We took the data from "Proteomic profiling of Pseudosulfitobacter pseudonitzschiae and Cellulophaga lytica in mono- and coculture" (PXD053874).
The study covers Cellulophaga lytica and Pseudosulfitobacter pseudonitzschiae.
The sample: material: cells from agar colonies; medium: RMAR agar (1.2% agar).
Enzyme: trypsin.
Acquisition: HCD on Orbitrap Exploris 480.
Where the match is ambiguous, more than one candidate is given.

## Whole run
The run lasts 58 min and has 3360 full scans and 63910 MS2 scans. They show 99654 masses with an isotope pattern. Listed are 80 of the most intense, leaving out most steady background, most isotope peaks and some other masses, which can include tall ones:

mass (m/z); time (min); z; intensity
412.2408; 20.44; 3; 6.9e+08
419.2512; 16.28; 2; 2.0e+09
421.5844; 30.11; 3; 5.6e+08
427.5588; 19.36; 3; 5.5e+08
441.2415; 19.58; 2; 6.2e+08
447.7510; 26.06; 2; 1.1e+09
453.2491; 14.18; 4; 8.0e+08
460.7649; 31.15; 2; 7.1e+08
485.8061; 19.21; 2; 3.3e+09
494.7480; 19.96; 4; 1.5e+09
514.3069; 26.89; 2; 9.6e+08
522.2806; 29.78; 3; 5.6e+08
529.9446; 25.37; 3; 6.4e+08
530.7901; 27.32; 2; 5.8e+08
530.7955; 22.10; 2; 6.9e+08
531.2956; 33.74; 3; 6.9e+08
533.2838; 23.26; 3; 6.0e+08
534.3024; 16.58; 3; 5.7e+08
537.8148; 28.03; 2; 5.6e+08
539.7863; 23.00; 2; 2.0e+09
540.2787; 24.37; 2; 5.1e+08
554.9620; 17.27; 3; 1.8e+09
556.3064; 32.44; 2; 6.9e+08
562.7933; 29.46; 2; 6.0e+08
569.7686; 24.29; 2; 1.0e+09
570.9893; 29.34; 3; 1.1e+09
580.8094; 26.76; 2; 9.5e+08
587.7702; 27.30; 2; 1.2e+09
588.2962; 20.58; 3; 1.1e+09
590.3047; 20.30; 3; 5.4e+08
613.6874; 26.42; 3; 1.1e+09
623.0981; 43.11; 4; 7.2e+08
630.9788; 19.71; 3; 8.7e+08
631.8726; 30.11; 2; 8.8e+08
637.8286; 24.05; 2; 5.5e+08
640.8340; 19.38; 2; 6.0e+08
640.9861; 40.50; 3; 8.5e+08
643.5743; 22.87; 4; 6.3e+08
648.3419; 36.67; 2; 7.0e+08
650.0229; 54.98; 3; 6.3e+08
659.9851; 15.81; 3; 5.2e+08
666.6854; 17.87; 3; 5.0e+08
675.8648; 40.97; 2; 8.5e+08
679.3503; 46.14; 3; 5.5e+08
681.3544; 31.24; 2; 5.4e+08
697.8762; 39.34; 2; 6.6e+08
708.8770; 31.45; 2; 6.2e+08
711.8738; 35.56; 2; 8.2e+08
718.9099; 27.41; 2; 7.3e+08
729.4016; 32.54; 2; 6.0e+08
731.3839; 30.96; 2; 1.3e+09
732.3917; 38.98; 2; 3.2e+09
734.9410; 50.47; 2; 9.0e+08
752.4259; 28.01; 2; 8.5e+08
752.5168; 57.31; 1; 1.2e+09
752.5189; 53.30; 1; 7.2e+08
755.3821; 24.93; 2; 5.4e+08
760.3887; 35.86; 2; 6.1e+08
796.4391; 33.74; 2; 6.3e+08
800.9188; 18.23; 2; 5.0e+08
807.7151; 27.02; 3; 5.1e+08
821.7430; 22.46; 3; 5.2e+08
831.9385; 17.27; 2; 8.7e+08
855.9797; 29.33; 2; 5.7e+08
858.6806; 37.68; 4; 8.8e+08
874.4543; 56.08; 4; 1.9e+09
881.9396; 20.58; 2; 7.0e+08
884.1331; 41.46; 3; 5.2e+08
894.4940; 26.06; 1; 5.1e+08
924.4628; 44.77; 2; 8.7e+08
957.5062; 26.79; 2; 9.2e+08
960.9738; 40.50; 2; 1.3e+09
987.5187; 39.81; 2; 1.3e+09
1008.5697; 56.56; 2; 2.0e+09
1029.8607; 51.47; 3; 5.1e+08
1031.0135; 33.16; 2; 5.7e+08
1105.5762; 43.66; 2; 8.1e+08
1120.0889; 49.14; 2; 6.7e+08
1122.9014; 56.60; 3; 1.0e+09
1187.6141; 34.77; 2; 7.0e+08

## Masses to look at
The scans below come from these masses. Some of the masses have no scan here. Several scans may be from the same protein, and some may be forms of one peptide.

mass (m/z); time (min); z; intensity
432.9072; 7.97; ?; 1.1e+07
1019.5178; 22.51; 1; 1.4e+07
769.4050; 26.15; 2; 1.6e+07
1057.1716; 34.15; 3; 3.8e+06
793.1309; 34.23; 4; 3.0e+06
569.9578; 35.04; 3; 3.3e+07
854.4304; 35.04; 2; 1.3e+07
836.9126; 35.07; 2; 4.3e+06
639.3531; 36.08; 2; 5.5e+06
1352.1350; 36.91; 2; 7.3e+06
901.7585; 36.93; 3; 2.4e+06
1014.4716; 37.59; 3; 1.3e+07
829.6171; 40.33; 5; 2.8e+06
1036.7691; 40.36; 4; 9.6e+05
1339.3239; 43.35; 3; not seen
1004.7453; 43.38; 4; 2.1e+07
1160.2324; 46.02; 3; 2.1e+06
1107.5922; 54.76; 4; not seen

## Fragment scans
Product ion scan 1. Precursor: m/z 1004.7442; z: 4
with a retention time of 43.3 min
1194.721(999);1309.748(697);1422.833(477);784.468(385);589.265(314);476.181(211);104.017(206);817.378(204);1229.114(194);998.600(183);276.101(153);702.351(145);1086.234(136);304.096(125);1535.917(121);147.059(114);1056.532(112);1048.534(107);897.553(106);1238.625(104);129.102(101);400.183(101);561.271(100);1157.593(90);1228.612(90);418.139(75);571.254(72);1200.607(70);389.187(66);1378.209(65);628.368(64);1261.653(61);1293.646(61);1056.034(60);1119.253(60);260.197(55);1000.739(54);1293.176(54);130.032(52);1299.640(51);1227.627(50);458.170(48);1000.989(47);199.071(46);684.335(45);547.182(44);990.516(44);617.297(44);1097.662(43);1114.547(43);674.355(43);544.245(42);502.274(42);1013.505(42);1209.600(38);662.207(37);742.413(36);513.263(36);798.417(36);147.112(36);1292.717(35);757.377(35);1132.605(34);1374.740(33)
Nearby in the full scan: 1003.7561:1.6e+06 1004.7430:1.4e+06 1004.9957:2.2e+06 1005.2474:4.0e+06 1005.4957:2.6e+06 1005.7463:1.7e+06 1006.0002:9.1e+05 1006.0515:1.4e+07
First choice: C[+71.0371]ENEDVLC[+71.0371]TLGIKPTFPNTGFGYIEFDKNPAAEIK [0.90]
Identified fragments:
y1+	147.112
y2+	260.197
y6+	628.368
y7+	742.413
y10+	1132.605
y11+	1261.653
y12+	1374.740
y13+++	513.263
y19++	1056.034
y22++	1228.612
b2+	304.096
b3+	418.139
b4+	547.182
b5+	662.207
y1-H2O+	129.102
a1+	147.059
a2+	276.101
y19++ isotope	1056.532
y22++ isotope	1229.114

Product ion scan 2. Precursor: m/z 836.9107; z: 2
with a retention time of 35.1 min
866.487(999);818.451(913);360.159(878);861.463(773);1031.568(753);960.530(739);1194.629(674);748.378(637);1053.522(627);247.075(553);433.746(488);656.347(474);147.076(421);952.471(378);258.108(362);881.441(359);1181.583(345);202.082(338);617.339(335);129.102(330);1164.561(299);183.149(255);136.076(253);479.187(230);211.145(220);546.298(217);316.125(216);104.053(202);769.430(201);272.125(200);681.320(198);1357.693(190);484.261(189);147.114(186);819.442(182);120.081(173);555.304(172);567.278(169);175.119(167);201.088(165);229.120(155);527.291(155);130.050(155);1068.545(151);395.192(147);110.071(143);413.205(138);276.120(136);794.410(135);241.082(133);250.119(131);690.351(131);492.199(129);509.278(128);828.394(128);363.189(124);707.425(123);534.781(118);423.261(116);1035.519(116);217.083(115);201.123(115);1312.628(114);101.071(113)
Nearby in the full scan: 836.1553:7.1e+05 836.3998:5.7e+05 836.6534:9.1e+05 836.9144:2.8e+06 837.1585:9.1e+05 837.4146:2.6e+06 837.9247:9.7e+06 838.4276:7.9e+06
First choice: NSNYYAVIMAGGIGSR [0.99]
Identified fragments:
y1+	175.119
y6+	546.298
y7+	617.339
y8+	748.378
y9+	861.463
y10+	960.530
y11+	1031.568
y12+	1194.629
y13+	1357.693
b2+	202.082
b3+	316.125
b4+	479.187
precursor-NH3++	828.394
imm M	104.053
imm Y	136.076

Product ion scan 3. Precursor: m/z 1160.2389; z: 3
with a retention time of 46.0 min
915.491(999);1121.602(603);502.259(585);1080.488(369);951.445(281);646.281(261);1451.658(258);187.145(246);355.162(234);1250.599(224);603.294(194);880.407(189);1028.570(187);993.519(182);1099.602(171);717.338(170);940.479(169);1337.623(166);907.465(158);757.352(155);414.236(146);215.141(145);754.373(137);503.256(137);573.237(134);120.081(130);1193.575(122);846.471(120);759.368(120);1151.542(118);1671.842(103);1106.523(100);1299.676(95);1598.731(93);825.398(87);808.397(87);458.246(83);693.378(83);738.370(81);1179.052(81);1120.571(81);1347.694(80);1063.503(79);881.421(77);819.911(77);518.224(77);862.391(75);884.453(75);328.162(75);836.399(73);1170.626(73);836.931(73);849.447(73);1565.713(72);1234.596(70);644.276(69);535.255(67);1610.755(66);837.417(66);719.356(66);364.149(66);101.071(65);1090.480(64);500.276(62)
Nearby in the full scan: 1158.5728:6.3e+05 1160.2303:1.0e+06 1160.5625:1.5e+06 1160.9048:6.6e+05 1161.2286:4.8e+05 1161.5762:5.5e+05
First choice: TIVDAFKAFQPEQYQLFNSGIEAYNTPEEK at M+1 [0.99]
Identified fragments:
y4+	502.259
y5+	603.294
y6+	717.338
y7+	880.407
y8+	951.445
y9+	1080.488
y10+	1193.575
y11+	1250.599
y12+	1337.623
y13+	1451.658
y14+	1598.731
y20++	1179.052
b2+	215.141
b5+	500.276
b8+	846.471
b10+	1121.602
b12+	1347.694
b13++	738.370
b14++	819.911
b16++	940.479
y7-H2O+	862.391
a2+	187.145
internal QPE	355.162
internal EAY	364.149
internal PEQY	518.224
internal PEQYQ	646.281
internal PEQYQL	759.368
imm Q	101.071
imm F	120.081

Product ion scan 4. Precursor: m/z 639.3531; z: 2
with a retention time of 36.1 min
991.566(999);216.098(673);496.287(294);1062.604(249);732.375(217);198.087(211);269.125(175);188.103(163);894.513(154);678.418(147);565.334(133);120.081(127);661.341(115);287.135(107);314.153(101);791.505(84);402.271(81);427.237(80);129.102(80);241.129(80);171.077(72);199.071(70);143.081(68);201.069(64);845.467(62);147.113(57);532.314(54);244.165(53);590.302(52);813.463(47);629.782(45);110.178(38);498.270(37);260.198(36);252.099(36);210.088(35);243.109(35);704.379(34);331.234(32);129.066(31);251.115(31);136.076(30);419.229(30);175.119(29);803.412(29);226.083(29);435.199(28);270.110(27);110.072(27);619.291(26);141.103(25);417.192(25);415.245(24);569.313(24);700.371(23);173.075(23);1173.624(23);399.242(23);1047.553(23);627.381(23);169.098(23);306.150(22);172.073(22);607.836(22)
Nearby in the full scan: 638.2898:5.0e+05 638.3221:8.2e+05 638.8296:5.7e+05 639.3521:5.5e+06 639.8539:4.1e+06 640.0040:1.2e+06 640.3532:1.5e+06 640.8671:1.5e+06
First choice: NTAPCILYAALK [0.90]
Identified fragments:
y1+	147.113
y2+	260.198
y3+	331.234
y4+	402.271
y5+	565.334
y6+	678.418
y7+	791.505
y8+	894.513
y9+	991.566
y9++	496.287
y10+	1062.604
b2+	216.098
b3+	287.135
y1-H2O+	129.102
b2-H2O+	198.087
b2-NH3+	199.071
b3-H2O+	269.125
b3-NH3+	270.110
a2+	188.103
internal AP-CO	141.103
internal AA	143.081
internal AP	169.098
internal PC-CO	173.075
internal PC	201.069
internal PCI	314.153
internal LYAA	419.229
internal PCIL	427.237
internal PCILY	590.302
internal PCILYA	661.341
imm Y	136.076

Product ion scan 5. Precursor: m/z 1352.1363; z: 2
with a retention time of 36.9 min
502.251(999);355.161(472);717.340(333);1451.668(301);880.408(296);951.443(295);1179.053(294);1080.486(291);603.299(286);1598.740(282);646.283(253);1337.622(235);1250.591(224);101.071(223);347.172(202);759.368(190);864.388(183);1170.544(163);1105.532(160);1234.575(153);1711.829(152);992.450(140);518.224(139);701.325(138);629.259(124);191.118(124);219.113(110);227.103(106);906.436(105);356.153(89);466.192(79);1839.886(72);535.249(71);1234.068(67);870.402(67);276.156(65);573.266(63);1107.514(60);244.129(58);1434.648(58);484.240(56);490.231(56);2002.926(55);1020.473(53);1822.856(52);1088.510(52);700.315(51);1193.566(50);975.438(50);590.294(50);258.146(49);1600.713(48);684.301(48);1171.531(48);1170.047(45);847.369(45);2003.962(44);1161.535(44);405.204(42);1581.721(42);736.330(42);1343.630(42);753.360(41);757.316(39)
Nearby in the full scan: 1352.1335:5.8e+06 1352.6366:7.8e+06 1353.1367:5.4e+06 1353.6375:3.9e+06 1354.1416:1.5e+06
First choice: AFQPEQYQLFNSGIEAYNTPEEK [0.99]
Identified fragments:
y2+	276.156
y3+	405.204
y4+	502.251
y5+	603.299
y6+	717.340
y7+	880.408
y8+	951.443
y9+	1080.486
y10+	1193.566
y11+	1250.591
y12+	1337.622
y13+	1451.668
y14+	1598.740
y15+	1711.829
y16+	1839.886
y17+	2002.926
y20++	1179.053
b2+	219.113
b3+	347.172
b5+	573.266
b6+	701.325
b7+	864.388
b8+	992.450
b9+	1105.532
y2-H2O+	258.146
y4-H2O+	484.240
y6-NH3+	700.315
y13-NH3+	1434.648
y14-NH3+	1581.721
y16-NH3+	1822.856
y20-H2O++	1170.047
y20-NH3++	1170.544
y21-H2O++	1234.068
b6-NH3+	684.301
b7-NH3+	847.369
b9-NH3+	1088.510
a2+	191.118
precursor-NH3++	1343.630
internal PE	227.103
internal QPE	355.161
internal PEQY	518.224
internal PEQYQ	646.283
internal PEQYQL	759.368
imm Q	101.071
y21-H2O++ isotope	1234.575

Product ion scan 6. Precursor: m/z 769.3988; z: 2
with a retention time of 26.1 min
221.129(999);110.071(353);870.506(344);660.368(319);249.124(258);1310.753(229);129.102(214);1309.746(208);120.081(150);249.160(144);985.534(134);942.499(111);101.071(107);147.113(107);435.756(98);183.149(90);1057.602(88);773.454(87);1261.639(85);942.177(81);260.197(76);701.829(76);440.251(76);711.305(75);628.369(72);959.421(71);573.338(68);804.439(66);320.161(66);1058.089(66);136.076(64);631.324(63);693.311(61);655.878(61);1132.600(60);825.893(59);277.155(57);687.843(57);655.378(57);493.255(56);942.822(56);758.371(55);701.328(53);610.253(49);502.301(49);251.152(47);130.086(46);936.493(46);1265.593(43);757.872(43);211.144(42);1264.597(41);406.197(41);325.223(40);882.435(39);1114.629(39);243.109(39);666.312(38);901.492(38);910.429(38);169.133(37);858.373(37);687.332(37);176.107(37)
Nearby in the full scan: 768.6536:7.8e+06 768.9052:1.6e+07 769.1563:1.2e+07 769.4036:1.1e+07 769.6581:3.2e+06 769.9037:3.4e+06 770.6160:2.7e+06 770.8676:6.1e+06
Relative to scan 1, this peptide measures about 2478.16 Da lighter. Recurring here: that scan's y1+, y2+, y6+, y10+ and y11+.
First choice: YIEFDKNPAAEIK [0.99]
Identified fragments:
y1+	147.113
y2+	260.197
y6+	628.369
y8+	870.506
y8++	435.756
y9+	985.534
y10+	1132.600
y11+	1261.639
y11++	631.324
b2+	277.155
b3+	406.197
b7+	910.429
y1-H2O+	129.102
y1-NH3+	130.086
a2+	249.160
a7+	882.435
imm F	120.081
imm Y	136.076

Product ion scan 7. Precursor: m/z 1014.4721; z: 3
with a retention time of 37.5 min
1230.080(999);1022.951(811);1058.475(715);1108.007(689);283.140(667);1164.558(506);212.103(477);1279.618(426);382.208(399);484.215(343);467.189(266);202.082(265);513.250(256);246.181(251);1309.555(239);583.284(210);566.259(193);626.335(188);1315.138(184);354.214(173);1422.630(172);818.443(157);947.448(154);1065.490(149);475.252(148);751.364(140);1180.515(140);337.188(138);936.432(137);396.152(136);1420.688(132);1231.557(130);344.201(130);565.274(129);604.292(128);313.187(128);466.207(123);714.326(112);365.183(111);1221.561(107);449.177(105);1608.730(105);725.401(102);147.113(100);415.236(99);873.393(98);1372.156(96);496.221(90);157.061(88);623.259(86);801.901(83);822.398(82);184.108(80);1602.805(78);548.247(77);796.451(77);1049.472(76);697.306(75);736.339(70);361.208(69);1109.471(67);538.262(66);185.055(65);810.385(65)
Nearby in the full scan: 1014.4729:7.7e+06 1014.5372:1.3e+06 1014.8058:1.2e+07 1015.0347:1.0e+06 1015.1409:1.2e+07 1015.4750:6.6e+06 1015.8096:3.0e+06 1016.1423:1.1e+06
First choice: SNPNAVMIVAPSDHWIEDENAFENDVK [0.99]
Identified fragments:
y1+	147.113
y2+	246.181
y3+	361.208
y4+	475.252
y5+	604.292
y6+	751.364
y7+	822.398
y8+	936.432
y9+	1065.490
y10+	1180.515
y11+	1309.555
y12+	1422.630
y13+	1608.730
y14++	873.393
y17++	1022.951
y18++	1058.475
y19++	1108.007
y20++	1164.558
y21++	1230.080
y22++	1279.618
y23++	1315.138
y24++	1372.156
y25++	1420.688
y25+++	947.448
b2+	202.082
b5+	484.215
b6+	583.284
b7+	714.326
b15++	810.385
y18-H2O++	1049.472
y21-NH3++	1221.561
b2-NH3+	185.055
b4-NH3+	396.152
b5-H2O+	466.207
b5-NH3+	467.189
b6-H2O+	565.274
b6-NH3+	566.259
b7-NH3+	697.306
internal NP-CO	184.108
internal NP	212.103
internal PNA	283.140
internal VMI	344.201
internal PNAV	382.208
internal AVMI	415.236
internal PNAVM	513.250
internal PSDHW	623.259
internal PNAVMI	626.335
internal PSDHWI	736.339

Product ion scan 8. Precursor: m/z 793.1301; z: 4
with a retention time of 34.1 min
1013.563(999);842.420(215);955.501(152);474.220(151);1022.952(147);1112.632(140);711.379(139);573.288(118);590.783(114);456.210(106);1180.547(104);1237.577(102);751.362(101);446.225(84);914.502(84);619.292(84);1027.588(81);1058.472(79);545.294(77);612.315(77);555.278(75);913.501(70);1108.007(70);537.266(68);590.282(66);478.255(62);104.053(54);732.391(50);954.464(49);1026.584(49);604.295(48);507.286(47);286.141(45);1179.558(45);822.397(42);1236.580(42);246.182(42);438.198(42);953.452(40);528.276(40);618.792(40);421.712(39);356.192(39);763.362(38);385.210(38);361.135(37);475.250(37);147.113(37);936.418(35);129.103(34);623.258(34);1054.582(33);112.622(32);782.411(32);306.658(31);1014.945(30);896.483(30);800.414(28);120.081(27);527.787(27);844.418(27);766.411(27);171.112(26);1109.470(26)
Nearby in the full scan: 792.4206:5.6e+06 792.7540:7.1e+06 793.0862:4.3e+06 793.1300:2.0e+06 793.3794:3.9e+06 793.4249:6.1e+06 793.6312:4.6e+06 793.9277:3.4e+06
Relative to scan 7, the neutral mass is about 128.10 Da heavier. Recurring here: scan 7's y2+, y4+, y5+, y6+, y7+, y17++, y18++ and y19++. Shifted by that mass: scan 7's b5+ to 612.315 (b6+ here), b6+ to 711.379 (b7+ here), b7+ to 842.420 (b8+ here).
First choice: KSNPNAVMIVAPSDHWIEDENAFENDVK [0.90]
Identified fragments:
y1+	147.113
y2+	246.182
y4+	475.250
y5+	604.295
y6+	751.362
y7+	822.397
y17++	1022.952
y18++	1058.472
y19++	1108.007
b6+	612.315
b6++	306.658
b7+	711.379
b7++	356.192
b8+	842.420
b8++	421.712
b9+	955.501
b9++	478.255
b10+	1054.582
b10++	527.787
y1-H2O+	129.103
internal PSDHW	623.258
imm M	104.053
imm F	120.081
Probably co-isolated: VAADKDVTILIGPEGDFSSAEIK, 3+, precursor 792.42. Ions: b2+ 171.112, b8+ 800.414, b9+ 913.501, y9+ 953.452, b10+ 1026.584, y11+ 1179.558, y12+ 1236.580

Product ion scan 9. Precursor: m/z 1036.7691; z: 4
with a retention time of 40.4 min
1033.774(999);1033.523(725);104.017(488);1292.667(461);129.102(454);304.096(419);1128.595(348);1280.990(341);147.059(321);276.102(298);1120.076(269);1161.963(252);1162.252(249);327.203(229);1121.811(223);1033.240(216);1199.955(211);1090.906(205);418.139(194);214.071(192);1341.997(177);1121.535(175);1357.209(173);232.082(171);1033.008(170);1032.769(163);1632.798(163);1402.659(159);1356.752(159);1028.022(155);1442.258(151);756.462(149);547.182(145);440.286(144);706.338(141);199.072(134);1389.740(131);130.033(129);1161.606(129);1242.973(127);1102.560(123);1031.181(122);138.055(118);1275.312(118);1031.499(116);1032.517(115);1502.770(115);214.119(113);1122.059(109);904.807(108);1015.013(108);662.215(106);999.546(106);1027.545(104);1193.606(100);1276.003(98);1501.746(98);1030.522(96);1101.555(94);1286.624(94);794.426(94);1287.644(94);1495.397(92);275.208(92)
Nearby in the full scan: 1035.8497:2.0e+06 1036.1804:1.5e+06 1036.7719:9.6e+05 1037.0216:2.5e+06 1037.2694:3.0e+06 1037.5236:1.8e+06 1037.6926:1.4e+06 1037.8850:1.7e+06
Against scan 1, the neutral mass is about 128.10 Da heavier. Recurring here: scan 1's b2+, b3+, b4+ and b5+. Moved by the same mass, divided by the ion's charge: scan 1's y1+ to 275.208 (y2+ here), y6+ to 756.462 (y7+ here), y11+ to 1389.740 (y12+ here), y19++ to 1120.076 (y20++ here), y22++ to 1292.667 (y23++ here).
First choice: C[+71.0371]ENEDVLC[+71.0371]TLGIKPTFPNTGFGYIEFDKNPAAEIKK [0.90]
Identified fragments:
y2+	275.208
y7+	756.462
y12+	1389.740
y20++	1120.076
y21++	1193.606
y23++	1292.667
y24+++	904.807
y29+++	1090.906
y30+++	1128.595
y31+++	1161.606
y32+++	1199.955
y33+++	1242.973
y34+++	1280.990
b2+	304.096
b3+	418.139
b4+	547.182
b5+	662.215
y1-H2O+	129.102
a1+	147.059
a2+	276.102
precursor-NH3++++	1032.517
internal KPT	327.203
internal IKPT	440.286
precursor-NH3++++ isotope	1032.769

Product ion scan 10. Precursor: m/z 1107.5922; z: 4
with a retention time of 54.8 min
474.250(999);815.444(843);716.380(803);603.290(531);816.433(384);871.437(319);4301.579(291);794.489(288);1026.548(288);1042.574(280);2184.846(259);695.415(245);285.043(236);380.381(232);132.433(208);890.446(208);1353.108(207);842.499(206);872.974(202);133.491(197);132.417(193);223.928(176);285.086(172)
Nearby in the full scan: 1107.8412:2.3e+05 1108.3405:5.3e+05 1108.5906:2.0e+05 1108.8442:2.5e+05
First choice: FIPKENILVLTNESYNDLVLEQLPMLTQEQVVLEPAMR [0.60]
Identified fragments:
y4+	474.250
y5+	603.290
y6+	716.380
y7+	815.444
y9+	1042.574
y15++	871.437
b15-NH3++	872.974

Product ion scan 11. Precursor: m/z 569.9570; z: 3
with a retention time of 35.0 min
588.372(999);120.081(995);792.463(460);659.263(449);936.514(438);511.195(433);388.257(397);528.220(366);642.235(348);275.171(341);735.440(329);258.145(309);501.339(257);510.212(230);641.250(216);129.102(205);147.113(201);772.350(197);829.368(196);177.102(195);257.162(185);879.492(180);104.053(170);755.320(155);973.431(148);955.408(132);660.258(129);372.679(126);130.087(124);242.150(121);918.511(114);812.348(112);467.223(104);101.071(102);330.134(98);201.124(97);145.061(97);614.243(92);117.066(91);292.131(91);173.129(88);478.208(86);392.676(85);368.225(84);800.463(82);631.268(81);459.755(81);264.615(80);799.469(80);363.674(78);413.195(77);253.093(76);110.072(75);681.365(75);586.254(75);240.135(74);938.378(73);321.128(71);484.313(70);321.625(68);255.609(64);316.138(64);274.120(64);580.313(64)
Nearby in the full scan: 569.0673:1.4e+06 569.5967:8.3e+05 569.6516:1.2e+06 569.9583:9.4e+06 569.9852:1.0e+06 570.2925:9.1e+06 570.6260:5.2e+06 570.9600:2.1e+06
First choice: QFHDMLGSGFSLIQK [0.99]
Identified fragments:
y1+	147.113
y2+	275.171
y3+	388.257
y4+	501.339
y5+	588.372
y6+	735.440
y6++	368.225
y7+	792.463
y8+	879.492
y9+	936.514
b3+	413.195
b4+	528.220
b4++	264.615
b5+	659.263
b5++	330.134
b6+	772.350
b7+	829.368
b9+	973.431
y1-H2O+	129.102
y1-NH3+	130.087
y2-H2O+	257.162
y2-NH3+	258.145
y4-NH3+	484.313
y9-H2O+	918.511
y9-H2O++	459.755
b4-H2O+	510.212
b4-NH3+	511.195
b4-H2O++	255.609
b5-H2O+	641.250
b5-NH3+	642.235
b5-H2O++	321.128
b5-NH3++	321.625
b6-NH3+	755.320
b7-NH3+	812.348
b9-H2O+	955.408
b9-H2O++	478.208
a1+	101.071
a5+	631.268
internal GS-CO	117.066
internal GS	145.061
internal SL-CO	173.129
internal SL	201.124
internal IQ	242.150
internal HD	253.093
internal SGF-H2O	274.120
internal SGF	292.131
imm M	104.053
imm H	110.072
imm F	120.081

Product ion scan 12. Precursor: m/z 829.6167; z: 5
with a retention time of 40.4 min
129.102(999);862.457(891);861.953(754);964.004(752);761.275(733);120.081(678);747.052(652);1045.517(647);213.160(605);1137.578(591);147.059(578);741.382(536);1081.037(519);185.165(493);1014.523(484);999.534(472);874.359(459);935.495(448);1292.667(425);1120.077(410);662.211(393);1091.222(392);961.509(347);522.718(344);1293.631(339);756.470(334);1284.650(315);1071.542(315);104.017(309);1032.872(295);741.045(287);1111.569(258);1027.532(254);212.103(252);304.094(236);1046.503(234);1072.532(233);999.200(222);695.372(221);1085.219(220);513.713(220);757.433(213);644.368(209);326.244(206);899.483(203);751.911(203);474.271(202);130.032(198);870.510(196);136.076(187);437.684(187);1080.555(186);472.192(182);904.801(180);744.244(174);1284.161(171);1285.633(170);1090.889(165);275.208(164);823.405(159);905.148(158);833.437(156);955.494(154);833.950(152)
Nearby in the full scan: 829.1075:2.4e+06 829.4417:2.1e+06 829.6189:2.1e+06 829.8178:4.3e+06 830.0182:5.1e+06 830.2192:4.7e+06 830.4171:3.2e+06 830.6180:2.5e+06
Same neutral mass as scan 9, at another charge and at about the same time. Shared peaks include scan 9's b2+, b5+, y2+, y7+, y20++, y23++, y24+++ and y29+++.
First choice: C[+71.0371]ENEDVLC[+71.0371]TLGIKPTFPNTGFGYIEFDKNPAAEIKK [0.90]
Identified fragments:
y2+	275.208
y7+	756.470
y8+	870.510
y12++	695.372
y13++	751.911
y14++	833.437
y15++	861.953
y16++	935.495
y17++	964.004
y18++	1014.523
y19++	1071.542
y20++	1120.077
y20+++	747.052
y23++	1292.667
y24+++	904.801
y26+++	961.509
y27+++	999.200
y28+++	1032.872
y29+++	1090.889
b2+	304.094
b5+	662.211
b6+	761.275
b7+	874.359
y1-H2O+	129.102
y17-NH3++	955.494
y20-NH3++	1111.569
y23-NH3++	1284.161
b6-NH3+	744.244
a1+	147.059
internal VL-CO	185.165
internal PN	212.103
internal VL	213.160
internal KPTF	474.271
imm F	120.081
imm Y	136.076
y15++ isotope	862.457
y27+++ isotope	999.534
y29+++ isotope	1091.222

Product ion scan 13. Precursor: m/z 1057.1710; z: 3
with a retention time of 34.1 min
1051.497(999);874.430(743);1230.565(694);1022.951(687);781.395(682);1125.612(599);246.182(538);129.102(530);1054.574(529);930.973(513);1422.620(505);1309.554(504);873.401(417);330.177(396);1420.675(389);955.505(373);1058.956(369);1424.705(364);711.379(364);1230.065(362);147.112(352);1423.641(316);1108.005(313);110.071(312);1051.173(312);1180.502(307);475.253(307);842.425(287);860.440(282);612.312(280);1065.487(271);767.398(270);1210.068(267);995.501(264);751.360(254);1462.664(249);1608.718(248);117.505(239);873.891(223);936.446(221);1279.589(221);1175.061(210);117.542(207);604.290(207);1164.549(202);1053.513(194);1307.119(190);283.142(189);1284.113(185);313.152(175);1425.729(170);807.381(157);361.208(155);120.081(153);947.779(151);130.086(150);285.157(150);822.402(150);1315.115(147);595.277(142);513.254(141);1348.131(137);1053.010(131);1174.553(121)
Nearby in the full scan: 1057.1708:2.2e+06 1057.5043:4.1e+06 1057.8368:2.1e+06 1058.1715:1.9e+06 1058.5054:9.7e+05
Same neutral mass as scan 8, at another charge and at about the same time. Shared peaks include scan 8's y1+, y2+, y4+, y5+, y6+, y7+, y17++ and y19++.
First choice: KSNPNAVMIVAPSDHWIEDENAFENDVK [0.99]
Identified fragments:
y1+	147.112
y2+	246.182
y3+	361.208
y4+	475.253
y5+	604.290
y6+	751.360
y7+	822.402
y8+	936.446
y9+	1065.487
y10+	1180.502
y11+	1309.554
y12+	1422.620
y13+	1608.718
y14++	873.401
y17++	1022.951
y19++	1108.005
y20++	1164.549
y21++	1230.065
y22++	1279.589
y23++	1315.115
y25++	1420.675
b3+	330.177
b6+	612.312
b7+	711.379
b8+	842.425
b9+	955.505
b10+	1054.574
b11+	1125.612
b14+	1424.705
b15++	781.395
b16++	874.430
b17++	930.973
b18++	995.501
b19++	1053.010
b21++	1174.553
b22++	1210.068
b24++	1348.131
b26++	1462.664
y1-H2O+	129.102
y1-NH3+	130.086
b3-NH3+	313.152
b6-NH3+	595.277
precursor-H2O+++	1051.173
precursor-NH3+++	1051.497
internal PNA	283.142
internal NAV	285.157
internal PNAVM	513.254
imm H	110.071
imm F	120.081
b19++ isotope	1053.513
b21++ isotope	1175.061
y21++ isotope	1230.565

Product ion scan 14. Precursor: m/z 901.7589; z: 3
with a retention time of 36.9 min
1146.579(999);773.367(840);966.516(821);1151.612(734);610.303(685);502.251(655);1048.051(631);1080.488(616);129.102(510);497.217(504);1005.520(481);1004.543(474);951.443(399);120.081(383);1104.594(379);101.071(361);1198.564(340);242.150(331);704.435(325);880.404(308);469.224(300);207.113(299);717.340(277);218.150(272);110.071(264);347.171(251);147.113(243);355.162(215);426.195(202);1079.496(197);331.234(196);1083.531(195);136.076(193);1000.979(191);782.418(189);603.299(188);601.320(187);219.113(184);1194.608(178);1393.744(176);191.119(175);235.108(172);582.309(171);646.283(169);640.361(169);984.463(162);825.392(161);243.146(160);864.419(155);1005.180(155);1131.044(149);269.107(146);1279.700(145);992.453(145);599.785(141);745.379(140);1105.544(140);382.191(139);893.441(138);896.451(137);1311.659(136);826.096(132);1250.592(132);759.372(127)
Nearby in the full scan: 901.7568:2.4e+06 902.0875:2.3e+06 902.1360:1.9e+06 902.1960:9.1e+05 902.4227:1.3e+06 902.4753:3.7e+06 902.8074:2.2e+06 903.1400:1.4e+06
Same neutral mass as scan 5, in a different charge state and at about the same time. Recurring here: that scan's b8+, y4+, y5+, y6+, y7+, y8+, y9+ and y11+.
First choice: AFQPEQYQLFNSGIEAYNTPEEK [0.99]
Identified fragments:
y1+	147.113
y4+	502.251
y5+	603.299
y6+	717.340
y7+	880.404
y8+	951.443
y9+	1080.488
y11+	1250.592
b2+	219.113
b3+	347.171
b8+	992.453
y1-H2O+	129.102
a2+	191.119
internal QPE	355.162
internal PEQYQ	646.283
internal PEQYQL	759.372
imm Q	101.071
imm F	120.081
imm Y	136.076

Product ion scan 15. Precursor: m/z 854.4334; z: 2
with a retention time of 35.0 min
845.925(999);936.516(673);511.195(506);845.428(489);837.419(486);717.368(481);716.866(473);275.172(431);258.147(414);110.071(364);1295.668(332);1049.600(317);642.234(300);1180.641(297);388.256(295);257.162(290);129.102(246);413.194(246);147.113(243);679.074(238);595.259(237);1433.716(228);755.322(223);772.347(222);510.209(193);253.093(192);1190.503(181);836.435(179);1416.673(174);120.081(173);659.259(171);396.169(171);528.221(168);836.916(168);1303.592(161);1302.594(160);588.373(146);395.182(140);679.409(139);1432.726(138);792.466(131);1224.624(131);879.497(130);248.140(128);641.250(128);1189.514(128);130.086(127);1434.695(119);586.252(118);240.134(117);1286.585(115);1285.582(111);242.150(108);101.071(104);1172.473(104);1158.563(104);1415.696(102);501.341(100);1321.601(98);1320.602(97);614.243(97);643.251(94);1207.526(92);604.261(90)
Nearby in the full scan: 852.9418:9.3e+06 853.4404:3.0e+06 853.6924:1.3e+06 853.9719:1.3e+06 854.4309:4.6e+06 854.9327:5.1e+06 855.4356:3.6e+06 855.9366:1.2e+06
The same neutral mass as scan 11, in a different charge state and at about the same time. The peaks in common include scan 11's y1+, y2+, y3+, y4+, y5+, y7+, y8+ and y9+.
First choice: QFHDMLGSGFSLIQK [0.99]
Identified fragments:
y1+	147.113
y2+	275.172
y3+	388.256
y4+	501.341
y5+	588.373
y7+	792.466
y8+	879.497
y9+	936.516
y10+	1049.600
y11+	1180.641
y12+	1295.668
y13+	1432.726
y13++	716.866
b3+	413.194
b4+	528.221
b5+	659.259
b6+	772.347
b11+	1207.526
b11++	604.261
b12+	1320.602
y1-H2O+	129.102
y1-NH3+	130.086
y2-H2O+	257.162
y2-NH3+	258.147
b3-H2O+	395.182
b3-NH3+	396.169
b4-H2O+	510.209
b4-NH3+	511.195
b5-H2O+	641.250
b5-NH3+	642.234
b6-NH3+	755.322
b11-H2O+	1189.514
b11-NH3+	1190.503
b11-H2O++	595.259
b12-H2O+	1302.594
b12-NH3+	1303.592
b13-NH3+	1416.673
a1+	101.071
a2+	248.140
precursor-H2O++	845.428
precursor-NH3++	845.925
internal IQ	242.150
internal HD	253.093
imm H	110.071
imm F	120.081
y13++ isotope	717.368
b12+ isotope	1321.601

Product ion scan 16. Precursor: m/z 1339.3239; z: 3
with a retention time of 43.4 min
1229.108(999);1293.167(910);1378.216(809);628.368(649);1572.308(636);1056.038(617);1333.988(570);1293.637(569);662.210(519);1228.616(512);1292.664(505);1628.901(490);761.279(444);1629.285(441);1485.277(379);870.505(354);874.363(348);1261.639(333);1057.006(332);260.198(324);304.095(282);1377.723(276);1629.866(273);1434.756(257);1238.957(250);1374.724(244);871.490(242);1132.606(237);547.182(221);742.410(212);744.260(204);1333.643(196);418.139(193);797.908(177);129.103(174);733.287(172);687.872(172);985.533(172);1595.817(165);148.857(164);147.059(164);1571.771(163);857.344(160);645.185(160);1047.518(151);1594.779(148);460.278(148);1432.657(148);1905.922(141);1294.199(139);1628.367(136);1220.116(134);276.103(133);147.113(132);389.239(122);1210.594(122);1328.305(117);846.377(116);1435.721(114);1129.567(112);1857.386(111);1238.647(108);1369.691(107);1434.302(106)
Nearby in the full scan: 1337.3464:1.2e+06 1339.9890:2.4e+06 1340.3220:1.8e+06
Same neutral mass as scan 1, in a different charge state and at about the same time. The peaks in common include scan 1's y2+, y6+, y7+, y10+, y11+, y12+, y19++ and y22++.
First choice: C[+71.0371]ENEDVLC[+71.0371]TLGIKPTFPNTGFGYIEFDKNPAAEIK [0.90]
Identified fragments:
y1+	147.113
y2+	260.198
y3+	389.239
y4+	460.278
y6+	628.368
y7+	742.410
y8+	870.505
y9+	985.533
y10+	1132.606
y11+	1261.639
y12+	1374.724
y12++	687.872
y14++	797.908
y19++	1056.038
y20++	1129.567
y22++	1228.616
y23++	1292.664
y25++	1377.723
y29++	1628.367
b2+	304.095
b3+	418.139
b4+	547.182
b5+	662.210
b6+	761.279
b7+	874.363
b12+	1432.657
b16+	1905.922
y1-H2O+	129.103
y19-NH3++	1047.518
y22-NH3++	1220.116
b5-NH3+	645.185
b6-NH3+	744.260
b7-NH3+	857.344
b28-NH3++	1629.285
a1+	147.059
a2+	276.103
a6+	733.287
precursor-NH3+++	1333.643
y22++ isotope	1229.108
y23++ isotope	1293.167
precursor-NH3+++ isotope	1333.988
y25++ isotope	1378.216

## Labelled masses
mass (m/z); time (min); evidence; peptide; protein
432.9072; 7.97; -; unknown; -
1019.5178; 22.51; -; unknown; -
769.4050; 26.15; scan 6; YIEFDKNPAAEIK; mannose-1-phosphate guanylyltransferase (F0REC2)
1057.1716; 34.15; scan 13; KSNPNAVMIVAPSDHWIEDENAFENDVK; mannose-1-phosphate guanylyltransferase (F0REC2)
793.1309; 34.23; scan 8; KSNPNAVMIVAPSDHWIEDENAFENDVK; mannose-1-phosphate guanylyltransferase (F0REC2)
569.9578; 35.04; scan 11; QFHDMLGSGFSLIQK; mannose-1-phosphate guanylyltransferase (F0REC2)
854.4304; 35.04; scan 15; QFHDMLGSGFSLIQK; mannose-1-phosphate guanylyltransferase (F0REC2)
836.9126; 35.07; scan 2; NSNYYAVIMAGGIGSR; mannose-1-phosphate guanylyltransferase (F0REC2)
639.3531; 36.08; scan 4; NTAPCILYAALK; mannose-1-phosphate guanylyltransferase (F0REC2)
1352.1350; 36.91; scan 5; AFQPEQYQLFNSGIEAYNTPEEK; mannose-1-phosphate guanylyltransferase (F0REC2)
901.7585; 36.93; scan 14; AFQPEQYQLFNSGIEAYNTPEEK; mannose-1-phosphate guanylyltransferase (F0REC2)
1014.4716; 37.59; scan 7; SNPNAVMIVAPSDHWIEDENAFENDVK; mannose-1-phosphate guanylyltransferase (F0REC2)
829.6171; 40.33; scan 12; C[+71.0371]ENEDVLC[+71.0371]TLGIKPTFPNTGFGYIEFDKNPAAEIKK; mannose-1-phosphate guanylyltransferase (F0REC2)
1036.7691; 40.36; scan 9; C[+71.0371]ENEDVLC[+71.0371]TLGIKPTFPNTGFGYIEFDKNPAAEIKK; mannose-1-phosphate guanylyltransferase (F0REC2)
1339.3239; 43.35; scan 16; C[+71.0371]ENEDVLC[+71.0371]TLGIKPTFPNTGFGYIEFDKNPAAEIK; mannose-1-phosphate guanylyltransferase (F0REC2)
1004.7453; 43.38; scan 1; C[+71.0371]ENEDVLC[+71.0371]TLGIKPTFPNTGFGYIEFDKNPAAEIK; mannose-1-phosphate guanylyltransferase (F0REC2)
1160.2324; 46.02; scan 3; TIVDAFKAFQPEQYQLFNSGIEAYNTPEEK at M+1; mannose-1-phosphate guanylyltransferase (F0REC2)
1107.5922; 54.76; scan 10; FIPKENILVLTNESYNDLVLEQLPMLTQEQVVLEPAMR (uncertain); mannose-1-phosphate guanylyltransferase (F0REC2), if the peptide is right

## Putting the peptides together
- Scans 1, 2, 3, 4, 5, 6, 7, 8, 9, 11, 12, 13, 14, 15 and 16: 10 peptides of mannose-1-phosphate guanylyltransferase (Celly_2076, F0REC2). These scans cover residues 2-17, 29-43, 89-100, 103-130, 136-171 and 206-235 of its 356 residues. Scan 10 may belong here too.